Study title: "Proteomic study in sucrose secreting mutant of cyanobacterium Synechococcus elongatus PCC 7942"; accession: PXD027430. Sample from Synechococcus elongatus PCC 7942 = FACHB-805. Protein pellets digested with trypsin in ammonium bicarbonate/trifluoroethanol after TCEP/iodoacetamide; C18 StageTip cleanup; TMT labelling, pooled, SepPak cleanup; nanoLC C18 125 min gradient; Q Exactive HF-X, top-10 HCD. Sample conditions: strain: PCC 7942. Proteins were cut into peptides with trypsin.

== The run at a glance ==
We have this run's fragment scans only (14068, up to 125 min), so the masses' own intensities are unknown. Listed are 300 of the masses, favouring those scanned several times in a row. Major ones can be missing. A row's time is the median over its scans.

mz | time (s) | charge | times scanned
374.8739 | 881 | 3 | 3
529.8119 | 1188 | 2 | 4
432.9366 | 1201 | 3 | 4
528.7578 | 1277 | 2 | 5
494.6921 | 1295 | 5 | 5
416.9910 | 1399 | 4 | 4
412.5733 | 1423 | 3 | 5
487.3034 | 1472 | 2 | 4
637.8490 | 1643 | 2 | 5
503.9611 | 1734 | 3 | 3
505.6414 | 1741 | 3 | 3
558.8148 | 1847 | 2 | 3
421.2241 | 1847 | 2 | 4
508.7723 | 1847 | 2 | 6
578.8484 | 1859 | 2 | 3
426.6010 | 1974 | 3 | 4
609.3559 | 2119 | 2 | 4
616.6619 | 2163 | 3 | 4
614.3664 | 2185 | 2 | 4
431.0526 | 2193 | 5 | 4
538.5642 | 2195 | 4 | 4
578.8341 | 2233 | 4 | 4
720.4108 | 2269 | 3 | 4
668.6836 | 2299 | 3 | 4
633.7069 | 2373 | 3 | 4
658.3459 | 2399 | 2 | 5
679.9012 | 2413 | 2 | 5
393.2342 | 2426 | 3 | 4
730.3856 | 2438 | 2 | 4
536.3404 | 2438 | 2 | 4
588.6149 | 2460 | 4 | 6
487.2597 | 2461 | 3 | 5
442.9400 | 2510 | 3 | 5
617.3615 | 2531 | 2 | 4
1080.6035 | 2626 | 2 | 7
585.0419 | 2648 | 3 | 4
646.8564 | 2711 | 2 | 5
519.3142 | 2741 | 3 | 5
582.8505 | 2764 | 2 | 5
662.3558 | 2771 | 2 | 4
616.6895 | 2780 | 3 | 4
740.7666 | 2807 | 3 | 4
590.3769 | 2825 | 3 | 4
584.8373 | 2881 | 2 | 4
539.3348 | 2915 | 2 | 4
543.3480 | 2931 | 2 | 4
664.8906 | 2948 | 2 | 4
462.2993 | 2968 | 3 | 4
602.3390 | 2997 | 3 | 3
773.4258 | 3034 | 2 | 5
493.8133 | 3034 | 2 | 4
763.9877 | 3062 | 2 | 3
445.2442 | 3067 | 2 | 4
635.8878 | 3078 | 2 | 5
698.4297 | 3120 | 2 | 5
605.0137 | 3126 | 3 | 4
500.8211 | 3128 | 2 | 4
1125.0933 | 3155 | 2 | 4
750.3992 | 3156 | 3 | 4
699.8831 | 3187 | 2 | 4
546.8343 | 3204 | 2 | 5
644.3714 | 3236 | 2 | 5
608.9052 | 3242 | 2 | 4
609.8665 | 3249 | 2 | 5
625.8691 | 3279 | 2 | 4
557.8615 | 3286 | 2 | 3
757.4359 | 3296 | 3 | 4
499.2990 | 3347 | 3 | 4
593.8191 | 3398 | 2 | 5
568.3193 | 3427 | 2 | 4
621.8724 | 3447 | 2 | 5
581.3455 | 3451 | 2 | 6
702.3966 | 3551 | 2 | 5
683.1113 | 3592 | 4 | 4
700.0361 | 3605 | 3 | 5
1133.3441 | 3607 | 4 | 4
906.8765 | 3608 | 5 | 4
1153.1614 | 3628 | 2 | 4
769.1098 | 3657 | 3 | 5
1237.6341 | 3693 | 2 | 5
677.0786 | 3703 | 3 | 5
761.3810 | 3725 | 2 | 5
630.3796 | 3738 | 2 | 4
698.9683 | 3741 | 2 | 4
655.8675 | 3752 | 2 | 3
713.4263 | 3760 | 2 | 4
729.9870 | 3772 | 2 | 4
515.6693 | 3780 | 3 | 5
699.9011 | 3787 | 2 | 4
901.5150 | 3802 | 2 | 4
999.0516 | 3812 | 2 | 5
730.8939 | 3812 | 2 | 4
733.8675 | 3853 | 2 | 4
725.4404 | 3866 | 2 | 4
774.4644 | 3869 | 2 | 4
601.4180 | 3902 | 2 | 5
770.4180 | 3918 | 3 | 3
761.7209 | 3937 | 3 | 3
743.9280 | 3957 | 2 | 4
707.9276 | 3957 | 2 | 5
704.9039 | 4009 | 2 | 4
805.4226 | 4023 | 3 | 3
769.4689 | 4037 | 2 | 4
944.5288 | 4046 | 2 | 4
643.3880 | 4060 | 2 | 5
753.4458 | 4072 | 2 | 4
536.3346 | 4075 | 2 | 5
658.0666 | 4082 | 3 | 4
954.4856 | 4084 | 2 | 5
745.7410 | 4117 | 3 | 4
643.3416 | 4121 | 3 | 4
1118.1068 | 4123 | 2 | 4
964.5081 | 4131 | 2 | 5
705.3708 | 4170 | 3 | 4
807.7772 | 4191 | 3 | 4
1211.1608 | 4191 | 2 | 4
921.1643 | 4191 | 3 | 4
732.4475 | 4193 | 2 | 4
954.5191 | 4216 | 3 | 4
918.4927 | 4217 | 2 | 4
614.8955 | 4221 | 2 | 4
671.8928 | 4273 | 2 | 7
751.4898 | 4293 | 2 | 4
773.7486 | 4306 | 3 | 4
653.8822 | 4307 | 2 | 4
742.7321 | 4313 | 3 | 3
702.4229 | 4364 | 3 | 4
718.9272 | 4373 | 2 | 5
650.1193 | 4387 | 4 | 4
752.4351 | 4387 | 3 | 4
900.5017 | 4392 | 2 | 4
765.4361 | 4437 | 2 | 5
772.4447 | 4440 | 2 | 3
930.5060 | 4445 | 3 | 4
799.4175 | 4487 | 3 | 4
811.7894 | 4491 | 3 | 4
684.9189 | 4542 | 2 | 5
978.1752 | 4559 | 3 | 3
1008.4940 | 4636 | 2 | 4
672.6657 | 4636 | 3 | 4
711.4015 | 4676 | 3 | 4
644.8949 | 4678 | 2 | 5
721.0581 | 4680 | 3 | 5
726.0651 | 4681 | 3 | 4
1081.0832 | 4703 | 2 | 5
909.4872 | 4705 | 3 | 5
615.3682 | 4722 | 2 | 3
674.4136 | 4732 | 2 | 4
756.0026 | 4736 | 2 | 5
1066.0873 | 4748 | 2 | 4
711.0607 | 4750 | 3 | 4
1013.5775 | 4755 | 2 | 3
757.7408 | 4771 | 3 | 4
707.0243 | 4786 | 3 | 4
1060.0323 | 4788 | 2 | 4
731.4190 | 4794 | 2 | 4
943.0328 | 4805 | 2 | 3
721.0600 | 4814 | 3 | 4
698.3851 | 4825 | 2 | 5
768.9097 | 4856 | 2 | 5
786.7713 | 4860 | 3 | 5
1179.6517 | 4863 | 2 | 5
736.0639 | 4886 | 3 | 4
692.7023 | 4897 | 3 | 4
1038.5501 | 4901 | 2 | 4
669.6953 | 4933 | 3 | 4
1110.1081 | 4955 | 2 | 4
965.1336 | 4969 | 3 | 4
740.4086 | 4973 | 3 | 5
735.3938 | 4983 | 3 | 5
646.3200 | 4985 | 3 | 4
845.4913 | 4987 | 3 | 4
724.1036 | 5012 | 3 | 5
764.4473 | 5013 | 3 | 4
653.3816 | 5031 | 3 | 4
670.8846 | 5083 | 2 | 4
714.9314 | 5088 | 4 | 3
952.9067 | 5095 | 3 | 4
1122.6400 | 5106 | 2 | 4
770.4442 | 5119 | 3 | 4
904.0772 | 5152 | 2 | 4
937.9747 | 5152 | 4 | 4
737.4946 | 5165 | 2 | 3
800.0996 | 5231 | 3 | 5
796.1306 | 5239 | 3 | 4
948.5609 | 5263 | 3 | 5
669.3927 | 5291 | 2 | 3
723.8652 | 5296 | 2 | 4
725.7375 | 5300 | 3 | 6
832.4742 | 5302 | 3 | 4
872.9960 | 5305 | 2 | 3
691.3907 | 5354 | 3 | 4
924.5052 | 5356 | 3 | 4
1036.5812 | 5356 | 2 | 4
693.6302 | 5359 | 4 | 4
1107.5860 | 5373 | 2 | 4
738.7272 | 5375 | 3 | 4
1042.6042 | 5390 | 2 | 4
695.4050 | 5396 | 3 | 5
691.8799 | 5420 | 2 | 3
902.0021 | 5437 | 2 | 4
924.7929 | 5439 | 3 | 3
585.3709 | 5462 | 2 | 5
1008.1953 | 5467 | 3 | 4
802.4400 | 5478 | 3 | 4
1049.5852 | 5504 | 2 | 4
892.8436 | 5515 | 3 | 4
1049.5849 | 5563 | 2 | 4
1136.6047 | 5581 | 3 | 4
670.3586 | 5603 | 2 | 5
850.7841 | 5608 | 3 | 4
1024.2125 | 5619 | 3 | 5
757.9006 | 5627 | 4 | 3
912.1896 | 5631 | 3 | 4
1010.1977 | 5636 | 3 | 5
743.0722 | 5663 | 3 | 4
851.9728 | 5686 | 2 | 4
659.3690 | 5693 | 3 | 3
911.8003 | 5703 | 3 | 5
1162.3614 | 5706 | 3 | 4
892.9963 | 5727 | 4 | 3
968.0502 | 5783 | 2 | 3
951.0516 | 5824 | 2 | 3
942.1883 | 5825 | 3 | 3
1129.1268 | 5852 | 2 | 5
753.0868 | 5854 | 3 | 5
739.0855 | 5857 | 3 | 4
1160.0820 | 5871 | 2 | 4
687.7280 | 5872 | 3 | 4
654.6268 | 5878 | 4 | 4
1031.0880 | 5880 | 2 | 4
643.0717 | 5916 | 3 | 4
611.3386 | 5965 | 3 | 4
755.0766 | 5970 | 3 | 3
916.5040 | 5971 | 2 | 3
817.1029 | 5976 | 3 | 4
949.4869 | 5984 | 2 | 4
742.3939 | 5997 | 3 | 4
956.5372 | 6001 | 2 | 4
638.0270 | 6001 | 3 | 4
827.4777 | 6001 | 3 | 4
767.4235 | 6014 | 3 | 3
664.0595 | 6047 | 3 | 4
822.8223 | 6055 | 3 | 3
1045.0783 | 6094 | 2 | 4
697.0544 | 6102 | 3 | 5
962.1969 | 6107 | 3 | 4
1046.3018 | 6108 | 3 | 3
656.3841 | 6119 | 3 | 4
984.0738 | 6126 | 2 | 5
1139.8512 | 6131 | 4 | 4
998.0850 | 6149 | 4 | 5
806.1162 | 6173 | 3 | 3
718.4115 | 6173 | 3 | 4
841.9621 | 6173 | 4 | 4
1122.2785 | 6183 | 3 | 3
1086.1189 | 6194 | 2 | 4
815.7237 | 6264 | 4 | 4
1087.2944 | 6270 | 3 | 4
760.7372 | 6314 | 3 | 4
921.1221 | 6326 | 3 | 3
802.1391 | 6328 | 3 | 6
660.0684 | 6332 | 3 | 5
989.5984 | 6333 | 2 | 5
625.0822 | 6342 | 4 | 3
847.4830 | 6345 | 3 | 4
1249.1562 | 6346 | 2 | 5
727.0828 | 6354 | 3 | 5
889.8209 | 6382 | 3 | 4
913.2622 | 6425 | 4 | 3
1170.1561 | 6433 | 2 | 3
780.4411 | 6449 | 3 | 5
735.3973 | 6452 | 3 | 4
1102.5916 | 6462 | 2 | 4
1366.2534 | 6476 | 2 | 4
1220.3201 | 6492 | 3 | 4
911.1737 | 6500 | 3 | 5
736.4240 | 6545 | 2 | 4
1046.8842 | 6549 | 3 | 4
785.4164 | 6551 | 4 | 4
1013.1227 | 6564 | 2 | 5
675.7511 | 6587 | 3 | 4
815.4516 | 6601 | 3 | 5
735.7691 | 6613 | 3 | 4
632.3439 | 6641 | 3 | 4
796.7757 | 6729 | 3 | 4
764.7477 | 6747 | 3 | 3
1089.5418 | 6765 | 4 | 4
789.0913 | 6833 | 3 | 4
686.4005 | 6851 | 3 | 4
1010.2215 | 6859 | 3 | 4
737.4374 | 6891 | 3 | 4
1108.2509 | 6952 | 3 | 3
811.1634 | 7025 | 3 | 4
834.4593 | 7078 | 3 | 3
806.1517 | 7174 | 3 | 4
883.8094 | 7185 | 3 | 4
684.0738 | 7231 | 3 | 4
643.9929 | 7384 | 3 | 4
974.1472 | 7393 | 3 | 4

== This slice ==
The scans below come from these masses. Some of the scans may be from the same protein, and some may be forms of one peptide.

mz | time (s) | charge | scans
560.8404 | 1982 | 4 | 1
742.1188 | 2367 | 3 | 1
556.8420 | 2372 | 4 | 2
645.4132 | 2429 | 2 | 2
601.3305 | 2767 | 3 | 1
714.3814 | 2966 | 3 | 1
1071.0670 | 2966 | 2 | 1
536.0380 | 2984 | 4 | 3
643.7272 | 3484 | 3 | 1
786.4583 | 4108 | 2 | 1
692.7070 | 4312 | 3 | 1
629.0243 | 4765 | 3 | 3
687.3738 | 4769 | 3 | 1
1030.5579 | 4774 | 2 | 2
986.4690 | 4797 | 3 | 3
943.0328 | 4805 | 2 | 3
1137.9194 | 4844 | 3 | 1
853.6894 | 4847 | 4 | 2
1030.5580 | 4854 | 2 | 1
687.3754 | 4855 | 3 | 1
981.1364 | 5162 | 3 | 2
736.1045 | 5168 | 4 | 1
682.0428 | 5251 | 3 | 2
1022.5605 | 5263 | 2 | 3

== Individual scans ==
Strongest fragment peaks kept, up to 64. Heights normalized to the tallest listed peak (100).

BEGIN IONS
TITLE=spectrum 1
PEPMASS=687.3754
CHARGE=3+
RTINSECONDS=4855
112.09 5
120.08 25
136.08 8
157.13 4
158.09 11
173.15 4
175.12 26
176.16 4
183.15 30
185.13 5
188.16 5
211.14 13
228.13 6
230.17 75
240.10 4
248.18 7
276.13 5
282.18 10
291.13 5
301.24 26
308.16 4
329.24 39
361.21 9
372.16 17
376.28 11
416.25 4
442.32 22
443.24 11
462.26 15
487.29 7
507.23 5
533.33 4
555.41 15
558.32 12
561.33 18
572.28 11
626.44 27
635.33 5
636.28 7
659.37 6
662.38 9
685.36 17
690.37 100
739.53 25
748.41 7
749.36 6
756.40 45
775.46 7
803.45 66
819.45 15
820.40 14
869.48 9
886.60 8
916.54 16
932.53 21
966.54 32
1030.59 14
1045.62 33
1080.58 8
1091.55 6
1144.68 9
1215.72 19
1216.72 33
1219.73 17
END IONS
Peak identities: 112.09 Imm-R-NH3 | 158.09 y1-NH3 | 175.12 y1 | 230.17 intact tag | 282.18 int. PIA | 361.21 b1 | 443.24 y4-CH4SO | 462.26 b2 | 507.23 y4 | 533.33 a3 | 561.33 b3 | 572.28 y5-CH4SO | 636.28 y5 | 662.38 a4 | 685.36 y6-CH4SO | 690.37 b4 | 749.36 y6 | 756.40 y7-CH4SO | 775.46 a5 | 803.45 b5 | 820.40 y7 | 869.48 y8-CH4SO | 916.54 b6 | 966.54 y9-CH4SO | 1030.59 b7 | 1080.58 y10-CH4SO
Rank 1: (+229.16)-MTVELINPIAIEQGM(+15.99)R, probability 99%
Protein: Elongation factor Tu (tuf, P33171)
Probably co-isolated: (+229.16)-VILALFQQGR [z=2] - 442.32 b2 | 555.41 b3 | 626.44 b4 | 635.33 y5 | 739.53 b5 | 748.41 y6 | 819.45 y7 | 886.60 b6 | 932.53 y8 | 1045.62 y9

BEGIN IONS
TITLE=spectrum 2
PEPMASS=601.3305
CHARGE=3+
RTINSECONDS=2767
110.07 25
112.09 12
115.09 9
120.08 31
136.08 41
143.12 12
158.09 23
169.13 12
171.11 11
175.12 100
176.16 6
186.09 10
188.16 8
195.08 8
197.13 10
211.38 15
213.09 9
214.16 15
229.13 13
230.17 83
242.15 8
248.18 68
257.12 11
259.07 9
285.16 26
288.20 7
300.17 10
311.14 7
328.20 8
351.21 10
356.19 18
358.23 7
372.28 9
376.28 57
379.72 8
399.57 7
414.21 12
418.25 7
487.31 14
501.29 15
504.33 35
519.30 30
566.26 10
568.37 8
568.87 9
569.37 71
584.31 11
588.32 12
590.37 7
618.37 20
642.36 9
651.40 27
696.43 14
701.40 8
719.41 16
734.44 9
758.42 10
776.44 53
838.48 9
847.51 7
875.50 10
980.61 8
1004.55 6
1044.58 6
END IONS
Peak identities: 120.08 Imm-F | 230.17 intact tag | 376.28 y1 | 418.25 b2 | 487.31 y2-NH3 | 501.29 b3-H2O | 504.33 y2 | 519.30 b3 | 590.37 a4 | 618.37 b4 | 651.40 y3 | 701.40 b5-H2O | 719.41 b5 | 734.44 y4-CH4SO | 758.42 b6-H2O | 776.44 b6 | 847.51 a7 | 875.50 b7 | 1004.55 b8
Rank 1: (+229.16)-STTVTGVEM(+15.99)FQK(+229.16), probability 99%
Protein: Elongation factor Tu (tuf, P33171)

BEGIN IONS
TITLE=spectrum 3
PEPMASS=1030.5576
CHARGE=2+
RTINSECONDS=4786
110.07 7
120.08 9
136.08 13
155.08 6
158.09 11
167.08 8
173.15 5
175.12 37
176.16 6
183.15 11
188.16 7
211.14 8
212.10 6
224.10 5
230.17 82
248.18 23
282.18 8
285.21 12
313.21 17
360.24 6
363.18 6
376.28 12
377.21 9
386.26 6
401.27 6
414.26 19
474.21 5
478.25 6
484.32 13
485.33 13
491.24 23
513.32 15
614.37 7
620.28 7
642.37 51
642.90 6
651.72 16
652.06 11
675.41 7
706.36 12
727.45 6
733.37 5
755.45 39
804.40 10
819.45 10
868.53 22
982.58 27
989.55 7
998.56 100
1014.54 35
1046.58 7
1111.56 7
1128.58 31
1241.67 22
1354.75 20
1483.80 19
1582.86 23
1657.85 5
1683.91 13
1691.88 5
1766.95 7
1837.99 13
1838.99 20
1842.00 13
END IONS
Peak identities: 158.09 y1-NH3 | 175.12 y1 | 230.17 intact tag | 282.18 int. PIA | 363.18 y3 | 377.21 b1 | 414.26 b2-CH4SO | 474.21 y4-NH3 | 478.25 b2 | 491.24 y4 | 513.32 b3-CH4SO | 620.28 y5 | 642.37 b4-CH4SO | 706.36 b4 | 733.37 y6 | 755.45 b5-CH4SO | 804.40 y7 | 819.45 b5 | 868.53 b6-CH4SO | 982.58 b7-CH4SO | 998.56 precursor-CH4SO++ | 1014.54 y9 | 1046.58 b7 | 1111.56 y10-NH3 | 1128.58 y10 | 1241.67 y11 | 1354.75 y12 | 1483.80 y13 | 1582.86 y14 | 1683.91 y15
Rank 1: (+229.16)-M(+15.99)TVELINPIAIEQGMR, probability 99%
Protein: Elongation factor Tu (tuf, P33171)

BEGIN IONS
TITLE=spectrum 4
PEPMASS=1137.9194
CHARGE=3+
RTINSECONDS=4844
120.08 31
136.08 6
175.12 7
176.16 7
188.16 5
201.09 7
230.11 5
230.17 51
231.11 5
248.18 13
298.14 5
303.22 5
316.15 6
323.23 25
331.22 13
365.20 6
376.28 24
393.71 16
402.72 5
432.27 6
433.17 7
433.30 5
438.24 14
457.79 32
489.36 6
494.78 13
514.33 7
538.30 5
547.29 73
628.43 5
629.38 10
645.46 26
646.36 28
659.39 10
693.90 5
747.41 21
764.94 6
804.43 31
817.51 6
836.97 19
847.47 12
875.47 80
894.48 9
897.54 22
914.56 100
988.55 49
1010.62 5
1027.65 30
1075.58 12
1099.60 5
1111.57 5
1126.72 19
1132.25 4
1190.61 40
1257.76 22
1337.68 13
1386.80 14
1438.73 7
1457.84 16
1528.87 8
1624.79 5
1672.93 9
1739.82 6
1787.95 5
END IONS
Peak identities: 120.08 Imm-F | 201.09 int. AE | 230.11 int. TGA | 230.17 intact tag | 298.14 int. TDV-H2O | 303.22 a1 | 316.15 int. TDV | 323.23 y3++ | 331.22 b1 | 376.28 y1 | 432.27 b2 | 457.79 y6++ | 489.36 y2 | 514.33 y7++ | 547.29 b3 | 628.43 y3-NH3 | 629.38 y9++ | 645.46 y3 | 646.36 b4 | 693.90 y10++ | 747.41 b5 | 764.94 y12++ | 804.43 b6 | 817.51 y5 | 836.97 y14++ | 847.47 a7 | 875.47 b7 | 894.48 y15++ | 897.54 y6-NH3 | 914.56 y6 | 988.55 b8 | 1010.62 y7-NH3 | 1027.65 y7 | 1075.58 b9 | 1111.57 y19++ | 1126.72 y8 | 1132.25 precursor-NH3+++ | 1190.61 b10 | 1257.76 y9 | 1337.68 b11 | 1386.80 y10 | 1438.73 b12 | 1457.84 y11 | 1528.87 y12 | 1624.79 b14 | 1672.93 y14 | 1739.82 b15 | 1787.95 y15
Rank 1: (+229.16)-TTDVTGAISDFTADDGSAAEMVIPGDRIK(+229.16), probability 99%
Protein: Elongation factor Tu (tuf, P33171)

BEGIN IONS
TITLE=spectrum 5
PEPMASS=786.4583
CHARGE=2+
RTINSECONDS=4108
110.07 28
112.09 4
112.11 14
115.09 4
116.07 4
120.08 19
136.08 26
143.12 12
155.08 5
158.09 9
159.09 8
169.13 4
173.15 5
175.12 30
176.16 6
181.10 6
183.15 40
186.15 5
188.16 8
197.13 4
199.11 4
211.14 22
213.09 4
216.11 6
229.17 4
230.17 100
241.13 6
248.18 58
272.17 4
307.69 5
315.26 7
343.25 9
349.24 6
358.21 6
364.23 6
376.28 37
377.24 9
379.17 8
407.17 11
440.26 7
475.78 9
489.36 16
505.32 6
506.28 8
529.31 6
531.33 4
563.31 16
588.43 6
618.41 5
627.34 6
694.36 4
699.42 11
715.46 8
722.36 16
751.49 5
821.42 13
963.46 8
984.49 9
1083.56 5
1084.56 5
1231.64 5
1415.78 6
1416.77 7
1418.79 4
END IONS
Peak identities: 120.08 Imm-F | 136.08 Imm-Y | 230.17 intact tag | 349.24 a1 | 376.28 y1 | 377.24 b1 | 489.36 y2 | 506.28 b2 | 588.43 y3 | 694.36 a4 | 722.36 b4 | 751.49 y4 | 821.42 b5 | 984.49 b6 | 1083.56 b7 | 1084.56 b7 iso1
Rank 1: (+229.16)-FESEVYVLK(+229.16), probability 99%
Protein: Elongation factor Tu (tuf, P33171)

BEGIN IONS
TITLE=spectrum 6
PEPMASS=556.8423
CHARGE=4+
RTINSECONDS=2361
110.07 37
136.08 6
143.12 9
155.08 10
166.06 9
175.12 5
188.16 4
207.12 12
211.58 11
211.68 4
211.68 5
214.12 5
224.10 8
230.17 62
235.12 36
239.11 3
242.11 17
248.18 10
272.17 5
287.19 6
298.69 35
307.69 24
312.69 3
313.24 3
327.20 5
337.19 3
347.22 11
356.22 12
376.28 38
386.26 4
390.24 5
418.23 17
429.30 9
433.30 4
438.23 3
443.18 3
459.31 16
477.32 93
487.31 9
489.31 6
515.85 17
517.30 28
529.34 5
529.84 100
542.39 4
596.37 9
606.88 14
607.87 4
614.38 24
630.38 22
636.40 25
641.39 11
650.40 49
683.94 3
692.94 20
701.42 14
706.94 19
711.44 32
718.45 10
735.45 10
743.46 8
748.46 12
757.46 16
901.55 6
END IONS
Peak identities: 110.07 Imm-H | 155.08 int. PG | 207.12 int. PH-CO | 224.10 int. PGS-H2O | 230.17 intact tag | 235.12 int. PH | 239.11 int. HT | 242.11 int. PGS | 287.19 b1 | 298.69 y3-H2O++ | 307.69 y3++ | 347.22 y4-H2O++ | 356.22 y4++ | 376.28 y1 | 390.24 a2 | 418.23 b2 | 429.30 int. AK(+229.16) | 459.31 y2-H2O | 477.32 y2 | 489.31 a3 | 517.30 b3 | 529.84 b6++ | 542.39 int. LAK(+229.16) | 596.37 y3-H2O | 606.88 b8++ | 614.38 y3 | 630.38 b4 | 641.39 b9-H2O++ | 650.40 b9++ | 701.42 b5 | 706.94 b10++ | 711.44 y4 | 748.46 b11-H2O++ | 757.46 b11++
Rank 1: (+229.16)-GMVLAK(+229.16)PGSITPHTK(+229.16), probability 99%
Protein: Elongation factor Tu (tuf, P33171)

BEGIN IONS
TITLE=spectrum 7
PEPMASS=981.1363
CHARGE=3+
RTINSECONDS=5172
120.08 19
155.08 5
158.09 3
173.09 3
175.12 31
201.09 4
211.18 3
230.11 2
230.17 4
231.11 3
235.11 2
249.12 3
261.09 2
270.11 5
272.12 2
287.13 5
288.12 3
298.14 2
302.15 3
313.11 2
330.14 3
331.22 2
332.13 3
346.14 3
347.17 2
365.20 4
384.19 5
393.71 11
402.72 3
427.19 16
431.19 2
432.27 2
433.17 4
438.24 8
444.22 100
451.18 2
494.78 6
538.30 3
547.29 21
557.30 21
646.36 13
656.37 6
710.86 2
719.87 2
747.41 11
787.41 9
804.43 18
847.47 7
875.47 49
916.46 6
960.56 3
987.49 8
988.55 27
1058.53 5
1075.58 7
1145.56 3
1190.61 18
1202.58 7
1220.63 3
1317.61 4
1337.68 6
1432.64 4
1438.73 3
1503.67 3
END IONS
Compared with scan 4, the neutral mass is about 470.35 Da lighter. The peaks in common include that scan's b5, b6, b7, b8, b9, b10, b11 and b12. Moved by the same mass: scan 4's y5 to 347.17 (y3 here), y6 to 444.22 (y4 here), y7 to 557.30 (y5 here), y8 to 656.37 (y6 here), y9 to 787.41 (y7 here).
Peak identities: 120.08 Imm-F | 155.08 int. PG | 158.09 y1-NH3 | 173.09 int. TA | 175.12 y1 | 201.09 int. AE | 230.11 int. TGA | 230.17 intact tag | 231.11 int. FT-H2O | 249.12 int. FT | 261.09 int. EM | 270.11 int. PGD | 272.12 int. AAE | 287.13 int. GSAA | 288.12 int. TAD | 330.14 y3-NH3 | 331.22 b1 | 332.13 int. AEM | 347.17 y3 | 427.19 y4-NH3 | 431.19 int. AEMV | 432.27 b2 | 444.22 y4 | 451.18 int. SDFT | 547.29 b3 | 557.30 y5 | 646.36 b4 | 656.37 y6 | 747.41 b5 | 787.41 y7 | 804.43 b6 | 847.47 a7 | 875.47 b7 | 916.46 y8 | 960.56 a8 | 987.49 y9 | 988.55 b8 | 1058.53 y10 | 1075.58 b9 | 1145.56 y11 | 1190.61 b10 | 1202.58 y12 | 1317.61 y13 | 1337.68 b11 | 1432.64 y14 | 1438.73 b12 | 1503.67 y15
Rank 1: (+229.16)-TTDVTGAISDFTADDGSAAEMVIPGDR, probability 99%
Protein: Elongation factor Tu (tuf, P33171)

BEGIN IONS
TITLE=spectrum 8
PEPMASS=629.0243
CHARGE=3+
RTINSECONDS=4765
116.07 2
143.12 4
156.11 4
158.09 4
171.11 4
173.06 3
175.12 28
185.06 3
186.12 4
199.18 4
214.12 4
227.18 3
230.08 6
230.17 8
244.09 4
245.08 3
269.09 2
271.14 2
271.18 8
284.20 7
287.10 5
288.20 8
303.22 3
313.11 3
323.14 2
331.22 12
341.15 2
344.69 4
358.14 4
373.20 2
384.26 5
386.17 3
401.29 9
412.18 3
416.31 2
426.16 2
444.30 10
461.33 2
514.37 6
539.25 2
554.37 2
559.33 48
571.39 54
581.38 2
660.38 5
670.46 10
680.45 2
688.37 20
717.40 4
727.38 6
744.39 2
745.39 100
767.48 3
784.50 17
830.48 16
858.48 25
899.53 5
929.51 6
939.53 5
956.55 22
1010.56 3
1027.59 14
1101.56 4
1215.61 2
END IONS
Peak identities: 143.12 int. GL-CO | 158.09 y1-NH3 | 171.11 int. GL | 173.06 int. GD | 175.12 y1 | 186.12 int. NV-CO | 199.18 int. LL-CO | 214.12 int. NV | 227.18 int. LL | 230.08 int. DN | 230.17 intact tag | 244.09 int. AGD | 245.08 int. DE | 271.14 int. NVG | 271.18 y2-NH3 | 284.20 int. GLL | 287.10 int. GDN | 288.20 y2 | 303.22 a1 | 331.22 b1 | 358.14 int. AGDN | 384.26 y3-NH3 | 386.17 int. GDNV | 401.29 y3 | 416.31 a2 | 444.30 b2 | 514.37 y4 | 554.37 y5-NH3 | 559.33 b3 | 571.39 y5 | 660.38 a4 | 670.46 y6 | 688.37 b4 | 717.40 a5 | 727.38 b5-H2O | 745.39 b5 | 767.48 y7-NH3 | 784.50 y7 | 830.48 a6 | 858.48 b6 | 899.53 y8 | 929.51 b7 | 939.53 y9-NH3 | 956.55 y9 | 1010.56 y10-NH3 | 1027.59 y10 | 1101.56 b9 | 1215.61 b10
Rank 1: (+229.16)-TLDEGLAGDNVGLLLR, probability 99%
Protein: Elongation factor Tu (tuf, P33171)

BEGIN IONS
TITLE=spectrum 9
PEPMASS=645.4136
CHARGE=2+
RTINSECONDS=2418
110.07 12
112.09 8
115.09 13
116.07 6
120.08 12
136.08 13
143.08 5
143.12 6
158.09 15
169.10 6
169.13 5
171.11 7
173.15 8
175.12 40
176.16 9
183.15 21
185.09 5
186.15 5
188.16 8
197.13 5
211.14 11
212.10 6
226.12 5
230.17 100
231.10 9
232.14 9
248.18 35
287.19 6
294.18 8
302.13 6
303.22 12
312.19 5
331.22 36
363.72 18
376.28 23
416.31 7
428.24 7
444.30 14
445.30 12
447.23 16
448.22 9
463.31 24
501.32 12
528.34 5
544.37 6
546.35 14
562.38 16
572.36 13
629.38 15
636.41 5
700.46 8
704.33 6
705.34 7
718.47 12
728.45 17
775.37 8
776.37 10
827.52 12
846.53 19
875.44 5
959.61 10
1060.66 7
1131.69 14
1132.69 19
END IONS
Peak identities: 230.17 intact tag | 303.22 a1 | 331.22 b1 | 376.28 y1 | 416.31 a2 | 444.30 b2 | 445.30 y2-H2O | 463.31 y2 | 501.32 b3 | 544.37 y3-H2O | 562.38 y3 | 572.36 b4 | 629.38 b5 | 636.41 precursor-H2O++ | 700.46 y5-H2O | 718.47 y5 | 728.45 b6 | 827.52 b7 | 846.53 y7 | 959.61 y8
Rank 1: (+229.16)-TIGAGVVSK(+229.16), probability 99%
Protein: Elongation factor Tu (tuf, P33171)

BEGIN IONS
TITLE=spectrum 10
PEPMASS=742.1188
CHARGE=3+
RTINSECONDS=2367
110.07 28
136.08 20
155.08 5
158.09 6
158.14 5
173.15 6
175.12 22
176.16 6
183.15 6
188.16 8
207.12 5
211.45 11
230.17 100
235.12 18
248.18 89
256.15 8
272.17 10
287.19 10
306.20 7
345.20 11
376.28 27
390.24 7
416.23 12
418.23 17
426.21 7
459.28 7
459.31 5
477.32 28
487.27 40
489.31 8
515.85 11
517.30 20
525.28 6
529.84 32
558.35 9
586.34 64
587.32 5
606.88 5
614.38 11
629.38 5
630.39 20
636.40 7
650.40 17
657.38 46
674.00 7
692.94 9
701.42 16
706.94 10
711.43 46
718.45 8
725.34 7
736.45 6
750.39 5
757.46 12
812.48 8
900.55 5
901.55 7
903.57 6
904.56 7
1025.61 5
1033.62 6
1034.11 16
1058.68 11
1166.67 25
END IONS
The same neutral mass as scan 6, at another charge and at about the same time. Recurring here: scan 6's b8++, b9++, b10++, b11++, y1, y2, y3 and y4.
Peak identities: 110.07 Imm-H | 230.17 intact tag | 287.19 b1 | 376.28 y1 | 390.24 a2 | 418.23 b2 | 459.31 y2-H2O | 477.32 y2 | 489.31 a3 | 517.30 b3 | 529.84 b6++ | 606.88 b8++ | 614.38 y3 | 630.39 b4 | 650.40 b9++ | 701.42 b5 | 706.94 b10++ | 711.43 y4 | 736.45 precursor-NH3+++ | 757.46 b11++ | 812.48 y5 | 1058.68 b6 | 1166.67 y9
Rank 1: (+229.16)-GMVLAK(+229.16)PGSITPHTK(+229.16), probability 99%
Protein: Elongation factor Tu (tuf, P33171)

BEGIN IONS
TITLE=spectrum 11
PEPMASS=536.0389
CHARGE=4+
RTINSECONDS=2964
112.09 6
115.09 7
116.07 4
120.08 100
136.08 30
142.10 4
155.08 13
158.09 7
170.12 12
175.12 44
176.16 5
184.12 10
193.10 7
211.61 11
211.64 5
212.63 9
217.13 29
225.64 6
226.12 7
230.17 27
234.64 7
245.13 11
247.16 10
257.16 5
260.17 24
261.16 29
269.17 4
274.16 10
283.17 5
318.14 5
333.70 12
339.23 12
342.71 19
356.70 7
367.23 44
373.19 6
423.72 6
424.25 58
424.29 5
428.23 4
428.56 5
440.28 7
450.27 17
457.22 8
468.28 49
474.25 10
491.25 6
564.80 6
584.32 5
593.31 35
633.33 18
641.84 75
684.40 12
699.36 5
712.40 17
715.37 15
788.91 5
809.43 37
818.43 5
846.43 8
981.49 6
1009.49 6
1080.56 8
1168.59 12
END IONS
Peak identities: 112.09 Imm-R-NH3 | 120.08 Imm-F | 136.08 Imm-Y | 155.08 int. PG | 158.09 y1-NH3 | 175.12 y1 | 184.12 b1++ | 217.13 int. PF-CO | 225.64 b2-H2O++ | 226.12 int. PQ | 230.17 intact tag | 234.64 b2++ | 245.13 int. PF | 257.16 y2-NH3 | 274.16 b3-H2O++ | 283.17 b3++ | 318.14 int. PGY | 339.23 a1 | 356.70 b4++ | 367.23 b1 | 373.19 int. PQF | 428.23 y10+++ | 428.56 y10+++ iso1 | 440.28 a2 | 450.27 b2-H2O | 468.28 b2 | 474.25 int. PGYR | 564.80 y8++ | 584.32 y4 | 593.31 y9++ | 633.33 y10-NH3++ | 641.84 y10++ | 684.40 a4 | 699.36 int. PGYRPQ | 712.40 b4 | 788.91 y12++ | 809.43 y6 | 1168.59 y9-NH3
Rank 1: (+229.16)-HTPFFPGYRPQFYVR, probability 99%
Protein: Elongation factor Tu (tuf, P33171)

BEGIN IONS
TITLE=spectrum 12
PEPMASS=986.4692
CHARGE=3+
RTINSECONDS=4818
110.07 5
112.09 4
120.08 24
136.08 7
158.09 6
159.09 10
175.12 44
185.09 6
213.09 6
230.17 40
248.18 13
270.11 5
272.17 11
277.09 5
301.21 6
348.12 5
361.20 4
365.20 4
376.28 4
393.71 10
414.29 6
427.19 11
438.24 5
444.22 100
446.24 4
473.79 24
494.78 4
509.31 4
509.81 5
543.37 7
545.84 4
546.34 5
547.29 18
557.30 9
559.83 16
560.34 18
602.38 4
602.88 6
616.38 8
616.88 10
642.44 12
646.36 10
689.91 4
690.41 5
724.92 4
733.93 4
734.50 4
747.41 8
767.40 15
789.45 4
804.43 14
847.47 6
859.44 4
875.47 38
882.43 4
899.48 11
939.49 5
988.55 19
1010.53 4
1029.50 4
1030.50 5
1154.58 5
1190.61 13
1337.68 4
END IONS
Against scan 7, the neutral mass is about 16.00 Da heavier. The peaks in common include scan 7's b6, b7, b8, b10, b11, y1, y4 and y5.
Peak identities: 112.09 Imm-R-NH3 | 120.08 Imm-F | 158.09 y1-NH3 | 175.12 y1 | 230.17 intact tag | 270.11 int. PGD | 277.09 int. EM(+15.99) | 348.12 int. AEM(+15.99) | 427.19 y4-NH3 | 444.22 y4 | 547.29 b3 | 557.30 y5 | 646.36 b4 | 747.41 b5 | 804.43 b6 | 847.47 a7 | 875.47 b7 | 939.49 y9-CH4SO | 988.55 b8 | 1010.53 y10-CH4SO | 1154.58 y12-CH4SO | 1190.61 b10 | 1337.68 b11
Rank 1: (+229.16)-TTDVTGAISDFTADDGSAAEM(+15.99)VIPGDR, probability 90%
Protein: Elongation factor Tu (tuf, P33171)

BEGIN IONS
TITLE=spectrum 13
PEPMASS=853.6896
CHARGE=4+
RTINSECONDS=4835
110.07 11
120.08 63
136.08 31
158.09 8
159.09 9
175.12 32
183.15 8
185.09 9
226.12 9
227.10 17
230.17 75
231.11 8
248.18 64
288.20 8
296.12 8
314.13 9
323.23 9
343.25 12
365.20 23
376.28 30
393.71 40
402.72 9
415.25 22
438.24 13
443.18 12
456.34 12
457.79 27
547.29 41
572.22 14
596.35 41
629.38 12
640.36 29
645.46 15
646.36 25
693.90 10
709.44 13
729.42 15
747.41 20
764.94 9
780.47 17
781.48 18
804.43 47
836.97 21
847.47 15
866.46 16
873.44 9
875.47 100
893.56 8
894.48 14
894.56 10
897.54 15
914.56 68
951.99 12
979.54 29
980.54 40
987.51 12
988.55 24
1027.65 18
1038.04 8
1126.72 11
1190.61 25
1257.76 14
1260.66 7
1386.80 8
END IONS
Same neutral mass as scan 4, at another charge and at about the same time. Recurring here: that scan's y8, y9, y9++, y10, y10++, y12++, y14++ and y15++.
Peak identities: 120.08 Imm-F | 230.17 intact tag | 323.23 y3++ | 376.28 y1 | 457.79 y6++ | 547.29 b3 | 629.38 y9++ | 645.46 y3 | 646.36 b4 | 693.90 y10++ | 729.42 y11++ | 747.41 b5 | 764.94 y12++ | 804.43 b6 | 836.97 y14++ | 847.47 a7 | 875.47 b7 | 894.48 y15++ | 897.54 y6-NH3 | 914.56 y6 | 951.99 y16++ | 987.51 y17++ | 988.55 b8 | 1027.65 y7 | 1038.04 y18++ | 1126.72 y8 | 1190.61 b10 | 1257.76 y9 | 1386.80 y10
Rank 1: (+229.16)-TTDVTGAISDFTADDGSAAEMVIPGDRIK(+229.16), probability 99%
Protein: Elongation factor Tu (tuf, P33171)
Probably co-isolated: (+229.16)-GQPQPELPSEEELLALPAGPVR [z=3] - 175.12 y1 | 415.25 b2 | 596.35 y6 | 640.36 b4 | 709.44 y7 | 780.47 y8 | 866.46 b6 | 893.56 y9 | 979.54 b7

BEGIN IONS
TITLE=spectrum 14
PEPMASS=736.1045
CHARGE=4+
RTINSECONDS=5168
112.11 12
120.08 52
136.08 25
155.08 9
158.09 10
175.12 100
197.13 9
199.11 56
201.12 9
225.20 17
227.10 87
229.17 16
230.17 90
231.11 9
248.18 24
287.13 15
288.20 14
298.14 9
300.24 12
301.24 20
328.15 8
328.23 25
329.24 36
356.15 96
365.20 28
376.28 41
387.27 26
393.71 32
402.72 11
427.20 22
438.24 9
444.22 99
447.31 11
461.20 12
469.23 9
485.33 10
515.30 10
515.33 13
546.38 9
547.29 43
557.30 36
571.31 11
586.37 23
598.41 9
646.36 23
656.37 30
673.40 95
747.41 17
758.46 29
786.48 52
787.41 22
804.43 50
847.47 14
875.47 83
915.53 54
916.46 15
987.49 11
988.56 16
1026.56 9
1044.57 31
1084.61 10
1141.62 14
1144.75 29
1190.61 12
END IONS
The same neutral mass as scan 7, in a different charge state and at about the same time. The peaks in common include that scan's b10, y1, y4, y5, y6, y7, y8 and y9.
Peak identities: 120.08 Imm-F | 158.09 y1-NH3 | 175.12 y1 | 230.17 intact tag | 287.13 int. GSAA | 427.20 y4-NH3 | 444.22 y4 | 547.29 b3 | 557.30 y5 | 646.36 b4 | 656.37 y6 | 747.41 b5 | 787.41 y7 | 804.43 b6 | 847.47 a7 | 875.47 b7 | 916.46 y8 | 987.49 y9 | 988.56 b8 | 1190.61 b10
Rank 1: (+229.16)-TTDVTGAISDFTADDGSAAEMVIPGDR, probability 99%
Protein: Elongation factor Tu (tuf, P33171)

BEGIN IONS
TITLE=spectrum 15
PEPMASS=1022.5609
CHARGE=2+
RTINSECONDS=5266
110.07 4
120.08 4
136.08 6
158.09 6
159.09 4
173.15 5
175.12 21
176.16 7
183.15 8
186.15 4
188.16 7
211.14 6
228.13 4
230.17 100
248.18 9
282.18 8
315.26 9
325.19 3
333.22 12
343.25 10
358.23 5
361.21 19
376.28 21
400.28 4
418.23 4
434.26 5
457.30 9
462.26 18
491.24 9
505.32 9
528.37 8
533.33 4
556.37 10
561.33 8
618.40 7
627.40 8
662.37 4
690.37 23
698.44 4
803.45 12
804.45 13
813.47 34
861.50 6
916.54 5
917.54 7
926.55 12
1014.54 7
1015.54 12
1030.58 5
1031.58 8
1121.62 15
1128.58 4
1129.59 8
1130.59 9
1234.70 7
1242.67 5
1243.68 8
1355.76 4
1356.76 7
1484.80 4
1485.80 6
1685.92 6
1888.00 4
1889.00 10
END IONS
Against scan 3, the neutral mass is about 15.99 Da lighter. Recurring here: that scan's y1, y4, y9 and y10. Moved by the same mass: scan 3's b1 to 361.21, b2 to 462.26, b4 to 690.37, b5 to 803.45, b7 to 1030.58.
Peak identities: 158.09 y1-NH3 | 175.12 y1 | 230.17 intact tag | 282.18 int. PIA | 325.19 int. INP | 333.22 a1 | 361.21 b1 | 434.26 a2 | 462.26 b2 | 491.24 y4 | 533.33 a3 | 561.33 b3 | 662.37 a4 | 690.37 b4 | 803.45 b5 | 916.54 b6 | 1014.54 y9 | 1030.58 b7 | 1128.58 y10
Rank 1: (+229.16)-MTVELINPIAIEQGMR, probability 99%
Protein: Elongation factor Tu (tuf, P33171)

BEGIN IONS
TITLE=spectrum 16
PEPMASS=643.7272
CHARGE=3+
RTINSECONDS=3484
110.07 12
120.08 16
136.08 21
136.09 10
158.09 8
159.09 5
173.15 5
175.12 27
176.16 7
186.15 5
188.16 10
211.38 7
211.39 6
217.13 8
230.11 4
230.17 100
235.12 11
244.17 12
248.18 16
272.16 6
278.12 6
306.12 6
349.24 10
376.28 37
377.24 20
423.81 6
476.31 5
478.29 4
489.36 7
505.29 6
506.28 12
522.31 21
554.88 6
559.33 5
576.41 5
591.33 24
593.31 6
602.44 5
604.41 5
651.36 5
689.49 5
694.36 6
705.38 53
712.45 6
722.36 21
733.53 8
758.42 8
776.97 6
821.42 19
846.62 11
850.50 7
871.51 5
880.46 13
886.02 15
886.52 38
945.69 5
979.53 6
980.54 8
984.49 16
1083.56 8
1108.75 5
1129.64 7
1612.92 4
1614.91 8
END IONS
Compared with scan 5, the neutral mass is about 357.26 Da heavier. Recurring here: that scan's b1, b2, b4, b5, b6, b7 and y1. Shifted by that mass: scan 5's y2 to 846.62 (y3 here), y3 to 945.69 (y4 here), y4 to 1108.75 (y5 here).
Peak identities: 120.08 Imm-F | 136.08 Imm-Y | 230.17 intact tag | 349.24 a1 | 376.28 y1 | 377.24 b1 | 423.81 y3++ | 478.29 a2 | 506.28 b2 | 554.88 y5++ | 593.31 b3 | 604.41 y6++ | 694.36 a4 | 712.45 y8++ | 722.36 b4 | 733.53 y2 | 776.97 y9++ | 821.42 b5 | 846.62 y3 | 945.69 y4 | 984.49 b6 | 1083.56 b7 | 1108.75 y5
Rank 1: (+229.16)-FESEVYVLK(+229.16)K(+229.16), probability 99%
Protein: Elongation factor Tu (tuf, P33171)
Probably co-isolated: (+229.16)-FVDNPFVTQEPHIR [z=3] - 175.12 y1 | 476.31 b2 | 522.31 y4 | 591.33 b3 | 651.36 y5 | 705.38 b4 | 880.46 y7 | 979.53 y8

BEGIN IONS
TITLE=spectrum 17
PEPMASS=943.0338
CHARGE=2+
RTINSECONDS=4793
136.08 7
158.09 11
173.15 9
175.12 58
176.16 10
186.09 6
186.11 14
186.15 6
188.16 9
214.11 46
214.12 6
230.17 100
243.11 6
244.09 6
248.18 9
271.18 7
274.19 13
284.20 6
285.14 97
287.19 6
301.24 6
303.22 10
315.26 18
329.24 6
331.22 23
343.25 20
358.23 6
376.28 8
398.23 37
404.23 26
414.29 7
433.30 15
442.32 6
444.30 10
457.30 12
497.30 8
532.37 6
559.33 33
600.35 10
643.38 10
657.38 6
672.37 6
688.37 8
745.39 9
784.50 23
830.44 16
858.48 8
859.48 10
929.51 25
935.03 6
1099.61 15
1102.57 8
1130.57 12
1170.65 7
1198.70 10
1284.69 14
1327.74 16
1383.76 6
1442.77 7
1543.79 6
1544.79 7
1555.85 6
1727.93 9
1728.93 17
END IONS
The same neutral mass as scan 8, in a different charge state and at about the same time. Recurring here: that scan's b2, b3, b4, b5, b6, b7, y1 and y7.
Peak identities: 158.09 y1-NH3 | 175.12 y1 | 230.17 intact tag | 244.09 int. AGD | 271.18 y2-NH3 | 284.20 int. GLL | 303.22 a1 | 331.22 b1 | 444.30 b2 | 559.33 b3 | 688.37 b4 | 745.39 b5 | 784.50 y7 | 858.48 b6 | 929.51 b7
Rank 1: (+229.16)-TLDEGLAGDNVGLLLR, probability 99%
Protein: Elongation factor Tu (tuf, P33171)

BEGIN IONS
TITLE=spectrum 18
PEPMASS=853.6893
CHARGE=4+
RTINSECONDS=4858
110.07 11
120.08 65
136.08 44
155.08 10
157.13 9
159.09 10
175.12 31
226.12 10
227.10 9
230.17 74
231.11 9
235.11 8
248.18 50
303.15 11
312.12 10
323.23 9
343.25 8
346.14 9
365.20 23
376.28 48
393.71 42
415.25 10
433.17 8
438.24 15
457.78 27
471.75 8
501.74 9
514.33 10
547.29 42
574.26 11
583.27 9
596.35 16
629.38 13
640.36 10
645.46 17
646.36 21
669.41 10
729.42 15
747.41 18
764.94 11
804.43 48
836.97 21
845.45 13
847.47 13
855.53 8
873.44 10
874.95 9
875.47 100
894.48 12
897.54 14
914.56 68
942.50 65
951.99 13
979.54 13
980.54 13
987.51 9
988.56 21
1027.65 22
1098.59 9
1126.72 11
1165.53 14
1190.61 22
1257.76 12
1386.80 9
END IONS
Same precursor as scan 13 and at about the same time. Shared peaks include that scan's y9++, y10, y11++, y12++, y14++, y15++, y16++ and y17++.
Peak identities: 120.08 Imm-F | 155.08 int. PG | 230.17 intact tag | 323.23 y3++ | 376.28 y1 | 457.78 y6++ | 514.33 y7++ | 547.29 b3 | 629.38 y9++ | 645.46 y3 | 646.36 b4 | 729.42 y11++ | 747.41 b5 | 764.94 y12++ | 804.43 b6 | 836.97 y14++ | 847.47 a7 | 875.47 b7 | 894.48 y15++ | 897.54 y6-NH3 | 914.56 y6 | 951.99 y16++ | 987.51 y17++ | 988.56 b8 | 1027.65 y7 | 1126.72 y8 | 1190.61 b10 | 1257.76 y9 | 1386.80 y10
Rank 1: (+229.16)-TTDVTGAISDFTADDGSAAEMVIPGDRIK(+229.16), probability 99%
Protein: Elongation factor Tu (tuf, P33171)

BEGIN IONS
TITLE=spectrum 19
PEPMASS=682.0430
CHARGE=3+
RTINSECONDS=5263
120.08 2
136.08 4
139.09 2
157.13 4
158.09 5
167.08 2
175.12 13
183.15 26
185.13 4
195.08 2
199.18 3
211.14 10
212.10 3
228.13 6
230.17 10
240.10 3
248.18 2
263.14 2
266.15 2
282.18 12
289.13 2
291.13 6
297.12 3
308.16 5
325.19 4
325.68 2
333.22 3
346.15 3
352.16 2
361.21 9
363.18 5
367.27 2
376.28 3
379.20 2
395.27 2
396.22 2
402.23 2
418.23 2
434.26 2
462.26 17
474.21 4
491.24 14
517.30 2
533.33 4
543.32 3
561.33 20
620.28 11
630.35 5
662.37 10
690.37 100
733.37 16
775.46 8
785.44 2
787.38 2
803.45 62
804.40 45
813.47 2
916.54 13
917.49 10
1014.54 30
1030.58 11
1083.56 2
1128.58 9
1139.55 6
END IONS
Same neutral mass as scan 15, at another charge and at about the same time. Recurring here: scan 15's b4, b5, b6, b7, y1, y4, y9 and y10.
Peak identities: 157.13 int. IA-CO | 158.09 y1-NH3 | 175.12 y1 | 183.15 int. PI-CO | 185.13 int. IA | 211.14 int. PI | 212.10 int. NP | 228.13 int. IN | 230.17 intact tag | 282.18 int. PIA | 289.13 y2-NH3 | 325.19 int. INP | 333.22 a1 | 346.15 y3-NH3 | 361.21 b1 | 363.18 y3 | 395.27 int. PIAI | 396.22 int. NPIA | 434.26 a2 | 462.26 b2 | 474.21 y4-NH3 | 491.24 y4 | 533.33 a3 | 543.32 b3-H2O | 561.33 b3 | 620.28 y5 | 662.37 a4 | 690.37 b4 | 733.37 y6 | 775.46 a5 | 785.44 b5-H2O | 787.38 y7-NH3 | 803.45 b5 | 804.40 y7 | 916.54 b6 | 917.49 y8 | 1014.54 y9 | 1030.58 b7 | 1128.58 y10
Rank 1: (+229.16)-MTVELINPIAIEQGMR, probability 99%
Protein: Elongation factor Tu (tuf, P33171)

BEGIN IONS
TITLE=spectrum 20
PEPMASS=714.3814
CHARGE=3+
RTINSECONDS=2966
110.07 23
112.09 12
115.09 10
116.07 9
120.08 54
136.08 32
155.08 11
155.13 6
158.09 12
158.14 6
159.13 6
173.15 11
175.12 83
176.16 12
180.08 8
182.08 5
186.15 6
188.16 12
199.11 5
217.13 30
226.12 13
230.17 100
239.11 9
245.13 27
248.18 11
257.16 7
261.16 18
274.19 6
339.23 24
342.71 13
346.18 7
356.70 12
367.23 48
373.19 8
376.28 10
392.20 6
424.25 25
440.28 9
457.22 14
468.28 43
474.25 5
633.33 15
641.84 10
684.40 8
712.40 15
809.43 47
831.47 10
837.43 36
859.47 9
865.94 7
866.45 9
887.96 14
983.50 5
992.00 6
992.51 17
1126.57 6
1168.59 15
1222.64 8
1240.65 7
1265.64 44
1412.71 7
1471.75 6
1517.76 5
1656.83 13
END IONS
The same neutral mass as scan 11, in a different charge state and at about the same time. The peaks in common include that scan's b1, b2, b4, b4++, y1, y6 and y10++.
Peak identities: 110.07 Imm-H | 112.09 Imm-R-NH3 | 120.08 Imm-F | 136.08 Imm-Y | 155.08 int. PG | 158.09 y1-NH3 | 175.12 y1 | 199.11 int. TP | 217.13 int. PF-CO | 226.12 int. PQ | 230.17 intact tag | 245.13 int. PF | 257.16 y2-NH3 | 274.19 y2 | 339.23 a1 | 346.18 int. TPF | 356.70 b4++ | 367.23 b1 | 373.19 int. PQF | 392.20 int. PFF | 440.28 a2 | 468.28 b2 | 474.25 int. PGYR | 633.33 y10-NH3++ | 641.84 y10++ | 684.40 a4 | 712.40 b4 | 809.43 y6 | 831.47 a5 | 837.43 y13++ | 859.47 b5 | 887.96 y14++ | 1168.59 y9-NH3 | 1265.64 y10-NH3 | 1656.83 y13-NH3
Rank 1: (+229.16)-HTPFFPGYRPQFYVR, probability 99%
Protein: Elongation factor Tu (tuf, P33171)

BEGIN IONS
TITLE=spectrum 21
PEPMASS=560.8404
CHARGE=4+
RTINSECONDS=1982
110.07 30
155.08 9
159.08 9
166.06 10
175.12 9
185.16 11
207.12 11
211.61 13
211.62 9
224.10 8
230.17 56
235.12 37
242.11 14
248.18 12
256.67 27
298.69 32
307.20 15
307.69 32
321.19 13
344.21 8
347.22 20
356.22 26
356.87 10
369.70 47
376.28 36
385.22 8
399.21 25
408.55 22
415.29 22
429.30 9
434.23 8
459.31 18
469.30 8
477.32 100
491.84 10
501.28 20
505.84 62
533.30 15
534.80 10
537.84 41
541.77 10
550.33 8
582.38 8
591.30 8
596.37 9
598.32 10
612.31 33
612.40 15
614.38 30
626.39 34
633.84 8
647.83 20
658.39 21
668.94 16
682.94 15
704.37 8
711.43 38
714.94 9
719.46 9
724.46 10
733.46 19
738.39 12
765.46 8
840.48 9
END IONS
Compared with scan 6, the neutral mass is about 15.99 Da heavier. Shared peaks include that scan's y1, y2, y3, y3++, y4 and y4++. Shifted by that mass, divided by the ion's charge: that scan's b2 to 434.23, b3 to 533.30, b6++ to 537.84, b9++ to 658.39, b10++ to 714.94.
Peak identities: 110.07 Imm-H | 224.10 int. PGS-H2O | 230.17 intact tag | 242.11 int. PGS | 298.69 y3-H2O++ | 307.69 y3++ | 347.22 y4-H2O++ | 356.22 y4++ | 376.28 y1 | 434.23 b2 | 459.31 y2-H2O | 469.30 b3-CH4SO | 477.32 y2 | 533.30 b3 | 537.84 b6++ | 582.38 b4-CH4SO | 596.37 y3-H2O | 614.38 y3 | 658.39 b9++ | 711.43 y4 | 714.94 b10++ | 765.46 b11++
Rank 1: (+229.16)-GM(+15.99)VLAK(+229.16)PGSITPHTK(+229.16), probability 99%
Protein: Elongation factor Tu (tuf, P33171)

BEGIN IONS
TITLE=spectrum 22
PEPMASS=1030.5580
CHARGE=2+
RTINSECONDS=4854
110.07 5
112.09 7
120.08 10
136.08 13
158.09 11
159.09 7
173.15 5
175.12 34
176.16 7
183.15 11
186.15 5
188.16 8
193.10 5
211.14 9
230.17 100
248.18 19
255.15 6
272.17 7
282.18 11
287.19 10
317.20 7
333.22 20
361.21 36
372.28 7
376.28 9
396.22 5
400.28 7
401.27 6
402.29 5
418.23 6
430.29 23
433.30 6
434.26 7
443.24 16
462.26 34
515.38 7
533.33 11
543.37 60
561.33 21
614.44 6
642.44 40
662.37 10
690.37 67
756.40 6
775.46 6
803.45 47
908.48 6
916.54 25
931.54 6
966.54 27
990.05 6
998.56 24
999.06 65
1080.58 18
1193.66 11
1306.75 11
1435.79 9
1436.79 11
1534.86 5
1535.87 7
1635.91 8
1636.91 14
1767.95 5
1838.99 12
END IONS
Same neutral mass as scan 1, at another charge and at about the same time. The peaks in common include scan 1's b1, b2, b3, b4, b5, b6 and y1.
Peak identities: 112.09 Imm-R-NH3 | 158.09 y1-NH3 | 175.12 y1 | 230.17 intact tag | 282.18 int. PIA | 333.22 a1 | 361.21 b1 | 396.22 int. NPIA | 434.26 a2 | 443.24 y4-CH4SO | 462.26 b2 | 533.33 a3 | 561.33 b3 | 662.37 a4 | 690.37 b4 | 756.40 y7-CH4SO | 775.46 a5 | 803.45 b5 | 916.54 b6 | 966.54 y9-CH4SO | 998.56 precursor-CH4SO++ | 1080.58 y10-CH4SO | 1193.66 y11-CH4SO | 1306.75 y12-CH4SO | 1435.79 y13-CH4SO | 1436.79 y13-CH4SO iso1 | 1534.86 y14-CH4SO | 1535.87 b12-H2O | 1635.91 y15-CH4SO | 1636.91 y15-CH4SO iso1
Rank 1: (+229.16)-MTVELINPIAIEQGM(+15.99)R, probability 90%
Protein: Elongation factor Tu (tuf, P33171)

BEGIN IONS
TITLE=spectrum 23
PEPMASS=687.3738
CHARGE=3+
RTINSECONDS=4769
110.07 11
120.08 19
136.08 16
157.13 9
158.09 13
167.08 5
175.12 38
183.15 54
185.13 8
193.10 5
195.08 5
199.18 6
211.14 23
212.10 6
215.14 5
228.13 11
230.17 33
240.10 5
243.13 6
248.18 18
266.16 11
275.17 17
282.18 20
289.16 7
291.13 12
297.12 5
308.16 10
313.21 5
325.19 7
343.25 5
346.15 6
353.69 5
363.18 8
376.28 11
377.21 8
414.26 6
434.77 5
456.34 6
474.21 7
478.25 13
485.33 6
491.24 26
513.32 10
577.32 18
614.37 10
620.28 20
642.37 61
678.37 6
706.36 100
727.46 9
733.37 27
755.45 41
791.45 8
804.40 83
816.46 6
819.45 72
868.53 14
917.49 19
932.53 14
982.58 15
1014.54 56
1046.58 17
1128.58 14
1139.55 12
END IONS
Same neutral mass as scan 3, at another charge and at about the same time. The peaks in common include scan 3's y1, y3, y4, y5, y6, y7, y9 and y10.
Peak identities: 157.13 int. IA-CO | 158.09 y1-NH3 | 175.12 y1 | 183.15 int. PI-CO | 185.13 int. IA | 211.14 int. PI | 212.10 int. NP | 215.14 int. EL-CO | 228.13 int. IN | 230.17 intact tag | 243.13 int. EL | 282.18 int. PIA | 325.19 int. INP | 346.15 y3-NH3 | 363.18 y3 | 377.21 b1 | 414.26 b2-CH4SO | 474.21 y4-NH3 | 478.25 b2 | 491.24 y4 | 513.32 b3-CH4SO | 577.32 b3 | 620.28 y5 | 642.37 b4-CH4SO | 678.37 a4 | 706.36 b4 | 733.37 y6 | 755.45 b5-CH4SO | 791.45 a5 | 804.40 y7 | 819.45 b5 | 868.53 b6-CH4SO | 917.49 y8 | 932.53 b6 | 982.58 b7-CH4SO | 1014.54 y9 | 1046.58 b7 | 1128.58 y10
Rank 1: (+229.16)-M(+15.99)TVELINPIAIEQGMR, probability 99%
Protein: Elongation factor Tu (tuf, P33171)

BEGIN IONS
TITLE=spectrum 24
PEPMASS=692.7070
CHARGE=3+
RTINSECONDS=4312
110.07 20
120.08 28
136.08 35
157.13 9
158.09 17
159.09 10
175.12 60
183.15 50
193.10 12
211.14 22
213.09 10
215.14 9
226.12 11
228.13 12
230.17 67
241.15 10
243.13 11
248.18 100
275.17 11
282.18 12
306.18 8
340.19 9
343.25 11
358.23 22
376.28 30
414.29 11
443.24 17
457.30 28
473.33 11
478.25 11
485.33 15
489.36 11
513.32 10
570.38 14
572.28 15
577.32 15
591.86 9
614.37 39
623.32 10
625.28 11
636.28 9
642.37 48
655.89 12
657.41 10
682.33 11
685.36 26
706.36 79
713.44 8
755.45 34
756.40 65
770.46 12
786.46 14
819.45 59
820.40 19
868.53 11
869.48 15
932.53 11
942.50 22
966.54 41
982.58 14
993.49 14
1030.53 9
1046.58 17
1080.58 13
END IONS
Relative to scan 1, this peptide measures about 15.99 Da heavier. Recurring here: scan 1's y1, y5 and y7. Shifted by that mass: that scan's b2 to 478.25, b3 to 577.32, b4 to 706.36, b5 to 819.45, b6 to 932.53.
Peak identities: 158.09 y1-NH3 | 175.12 y1 | 230.17 intact tag | 282.18 int. PIA | 443.24 y4-CH4SO | 478.25 b2 | 513.32 b3-CH4SO | 572.28 y5-CH4SO | 577.32 b3 | 636.28 y5 | 642.37 b4-CH4SO | 685.36 y6-CH4SO | 706.36 b4 | 755.45 b5-CH4SO | 756.40 y7-CH4SO | 819.45 b5 | 820.40 y7 | 868.53 b6-CH4SO | 869.48 y8-CH4SO | 932.53 b6 | 966.54 y9-CH4SO | 982.58 b7-CH4SO | 1030.53 y9 | 1046.58 b7 | 1080.58 y10-CH4SO
Rank 1: (+229.16)-M(+15.99)TVELINPIAIEQGM(+15.99)R, probability 99%
Protein: Elongation factor Tu (tuf, P33171)

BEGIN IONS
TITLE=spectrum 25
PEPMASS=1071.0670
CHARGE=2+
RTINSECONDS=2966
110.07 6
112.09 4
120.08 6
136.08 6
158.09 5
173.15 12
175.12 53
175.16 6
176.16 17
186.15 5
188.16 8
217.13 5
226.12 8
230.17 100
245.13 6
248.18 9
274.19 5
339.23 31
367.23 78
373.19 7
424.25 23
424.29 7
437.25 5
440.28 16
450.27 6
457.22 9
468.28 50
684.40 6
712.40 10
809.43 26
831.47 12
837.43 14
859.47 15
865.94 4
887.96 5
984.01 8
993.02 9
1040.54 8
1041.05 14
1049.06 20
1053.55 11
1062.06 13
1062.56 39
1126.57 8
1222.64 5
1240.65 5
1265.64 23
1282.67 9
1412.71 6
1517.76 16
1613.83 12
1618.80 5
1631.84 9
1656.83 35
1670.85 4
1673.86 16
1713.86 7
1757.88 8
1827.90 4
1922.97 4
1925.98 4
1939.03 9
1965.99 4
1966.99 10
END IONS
Same neutral mass as scan 20, at another charge and at about the same time. Recurring here: scan 20's b2, b4, b5, y1, y2, y6, y13++ and y14++.
Peak identities: 110.07 Imm-H | 112.09 Imm-R-NH3 | 120.08 Imm-F | 136.08 Imm-Y | 158.09 y1-NH3 | 175.12 y1 | 217.13 int. PF-CO | 226.12 int. PQ | 230.17 intact tag | 245.13 int. PF | 274.19 y2 | 339.23 a1 | 367.23 b1 | 373.19 int. PQF | 437.25 y3 | 440.28 a2 | 450.27 b2-H2O | 468.28 b2 | 684.40 a4 | 712.40 b4 | 809.43 y6 | 831.47 a5 | 837.43 y13++ | 859.47 b5 | 887.96 y14++ | 984.01 b14++ | 1062.06 precursor-H2O++ | 1062.56 precursor-NH3++ | 1265.64 y10-NH3 | 1282.67 y10 | 1656.83 y13-NH3 | 1673.86 y13 | 1757.88 y14-NH3
Rank 1: (+229.16)-HTPFFPGYRPQFYVR, probability 99%
Protein: Elongation factor Tu (tuf, P33171)

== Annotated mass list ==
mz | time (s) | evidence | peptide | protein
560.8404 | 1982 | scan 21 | (+229.16)-GM(+15.99)VLAK(+229.16)PGSITPHTK(+229.16) | tuf
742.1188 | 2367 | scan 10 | (+229.16)-GMVLAK(+229.16)PGSITPHTK(+229.16) | tuf
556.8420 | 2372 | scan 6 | (+229.16)-GMVLAK(+229.16)PGSITPHTK(+229.16) | tuf
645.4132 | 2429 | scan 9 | (+229.16)-TIGAGVVSK(+229.16) | tuf
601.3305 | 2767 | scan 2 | (+229.16)-STTVTGVEM(+15.99)FQK(+229.16) | tuf
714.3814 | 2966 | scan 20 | (+229.16)-HTPFFPGYRPQFYVR | tuf
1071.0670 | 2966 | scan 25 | (+229.16)-HTPFFPGYRPQFYVR | tuf
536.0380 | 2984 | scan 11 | (+229.16)-HTPFFPGYRPQFYVR | tuf
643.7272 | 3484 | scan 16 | (+229.16)-FESEVYVLK(+229.16)K(+229.16) | tuf
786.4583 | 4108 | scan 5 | (+229.16)-FESEVYVLK(+229.16) | tuf
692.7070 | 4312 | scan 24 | (+229.16)-M(+15.99)TVELINPIAIEQGM(+15.99)R | tuf
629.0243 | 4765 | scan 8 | (+229.16)-TLDEGLAGDNVGLLLR | tuf
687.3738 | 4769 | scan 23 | (+229.16)-M(+15.99)TVELINPIAIEQGMR | tuf
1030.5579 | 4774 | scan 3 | (+229.16)-M(+15.99)TVELINPIAIEQGMR | tuf
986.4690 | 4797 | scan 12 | (+229.16)-TTDVTGAISDFTADDGSAAEM(+15.99)VIPGDR | tuf
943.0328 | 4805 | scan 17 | (+229.16)-TLDEGLAGDNVGLLLR | tuf
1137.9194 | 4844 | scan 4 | (+229.16)-TTDVTGAISDFTADDGSAAEMVIPGDRIK(+229.16) | tuf
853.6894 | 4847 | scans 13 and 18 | (+229.16)-TTDVTGAISDFTADDGSAAEMVIPGDRIK(+229.16) | tuf
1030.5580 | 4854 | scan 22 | (+229.16)-MTVELINPIAIEQGM(+15.99)R | tuf
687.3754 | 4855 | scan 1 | (+229.16)-MTVELINPIAIEQGM(+15.99)R | tuf
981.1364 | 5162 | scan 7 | (+229.16)-TTDVTGAISDFTADDGSAAEMVIPGDR | tuf
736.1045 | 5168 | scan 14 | (+229.16)-TTDVTGAISDFTADDGSAAEMVIPGDR | tuf
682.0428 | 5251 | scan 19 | (+229.16)-MTVELINPIAIEQGMR | tuf
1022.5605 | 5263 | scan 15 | (+229.16)-MTVELINPIAIEQGMR | tuf

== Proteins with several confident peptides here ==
- Scans 1, 2, 3, 4, 5, 6, 7, 8, 9, 10, 11, 12, 13, 14, 15, 16, 17, 18, 19, 20, 21, 22, 23, 24 and 25: 10 peptides of Elongation factor Tu (tuf, P33171). These scans cover residues 263-290, 300-324, 330-389 and 398-406 of its 409 residues.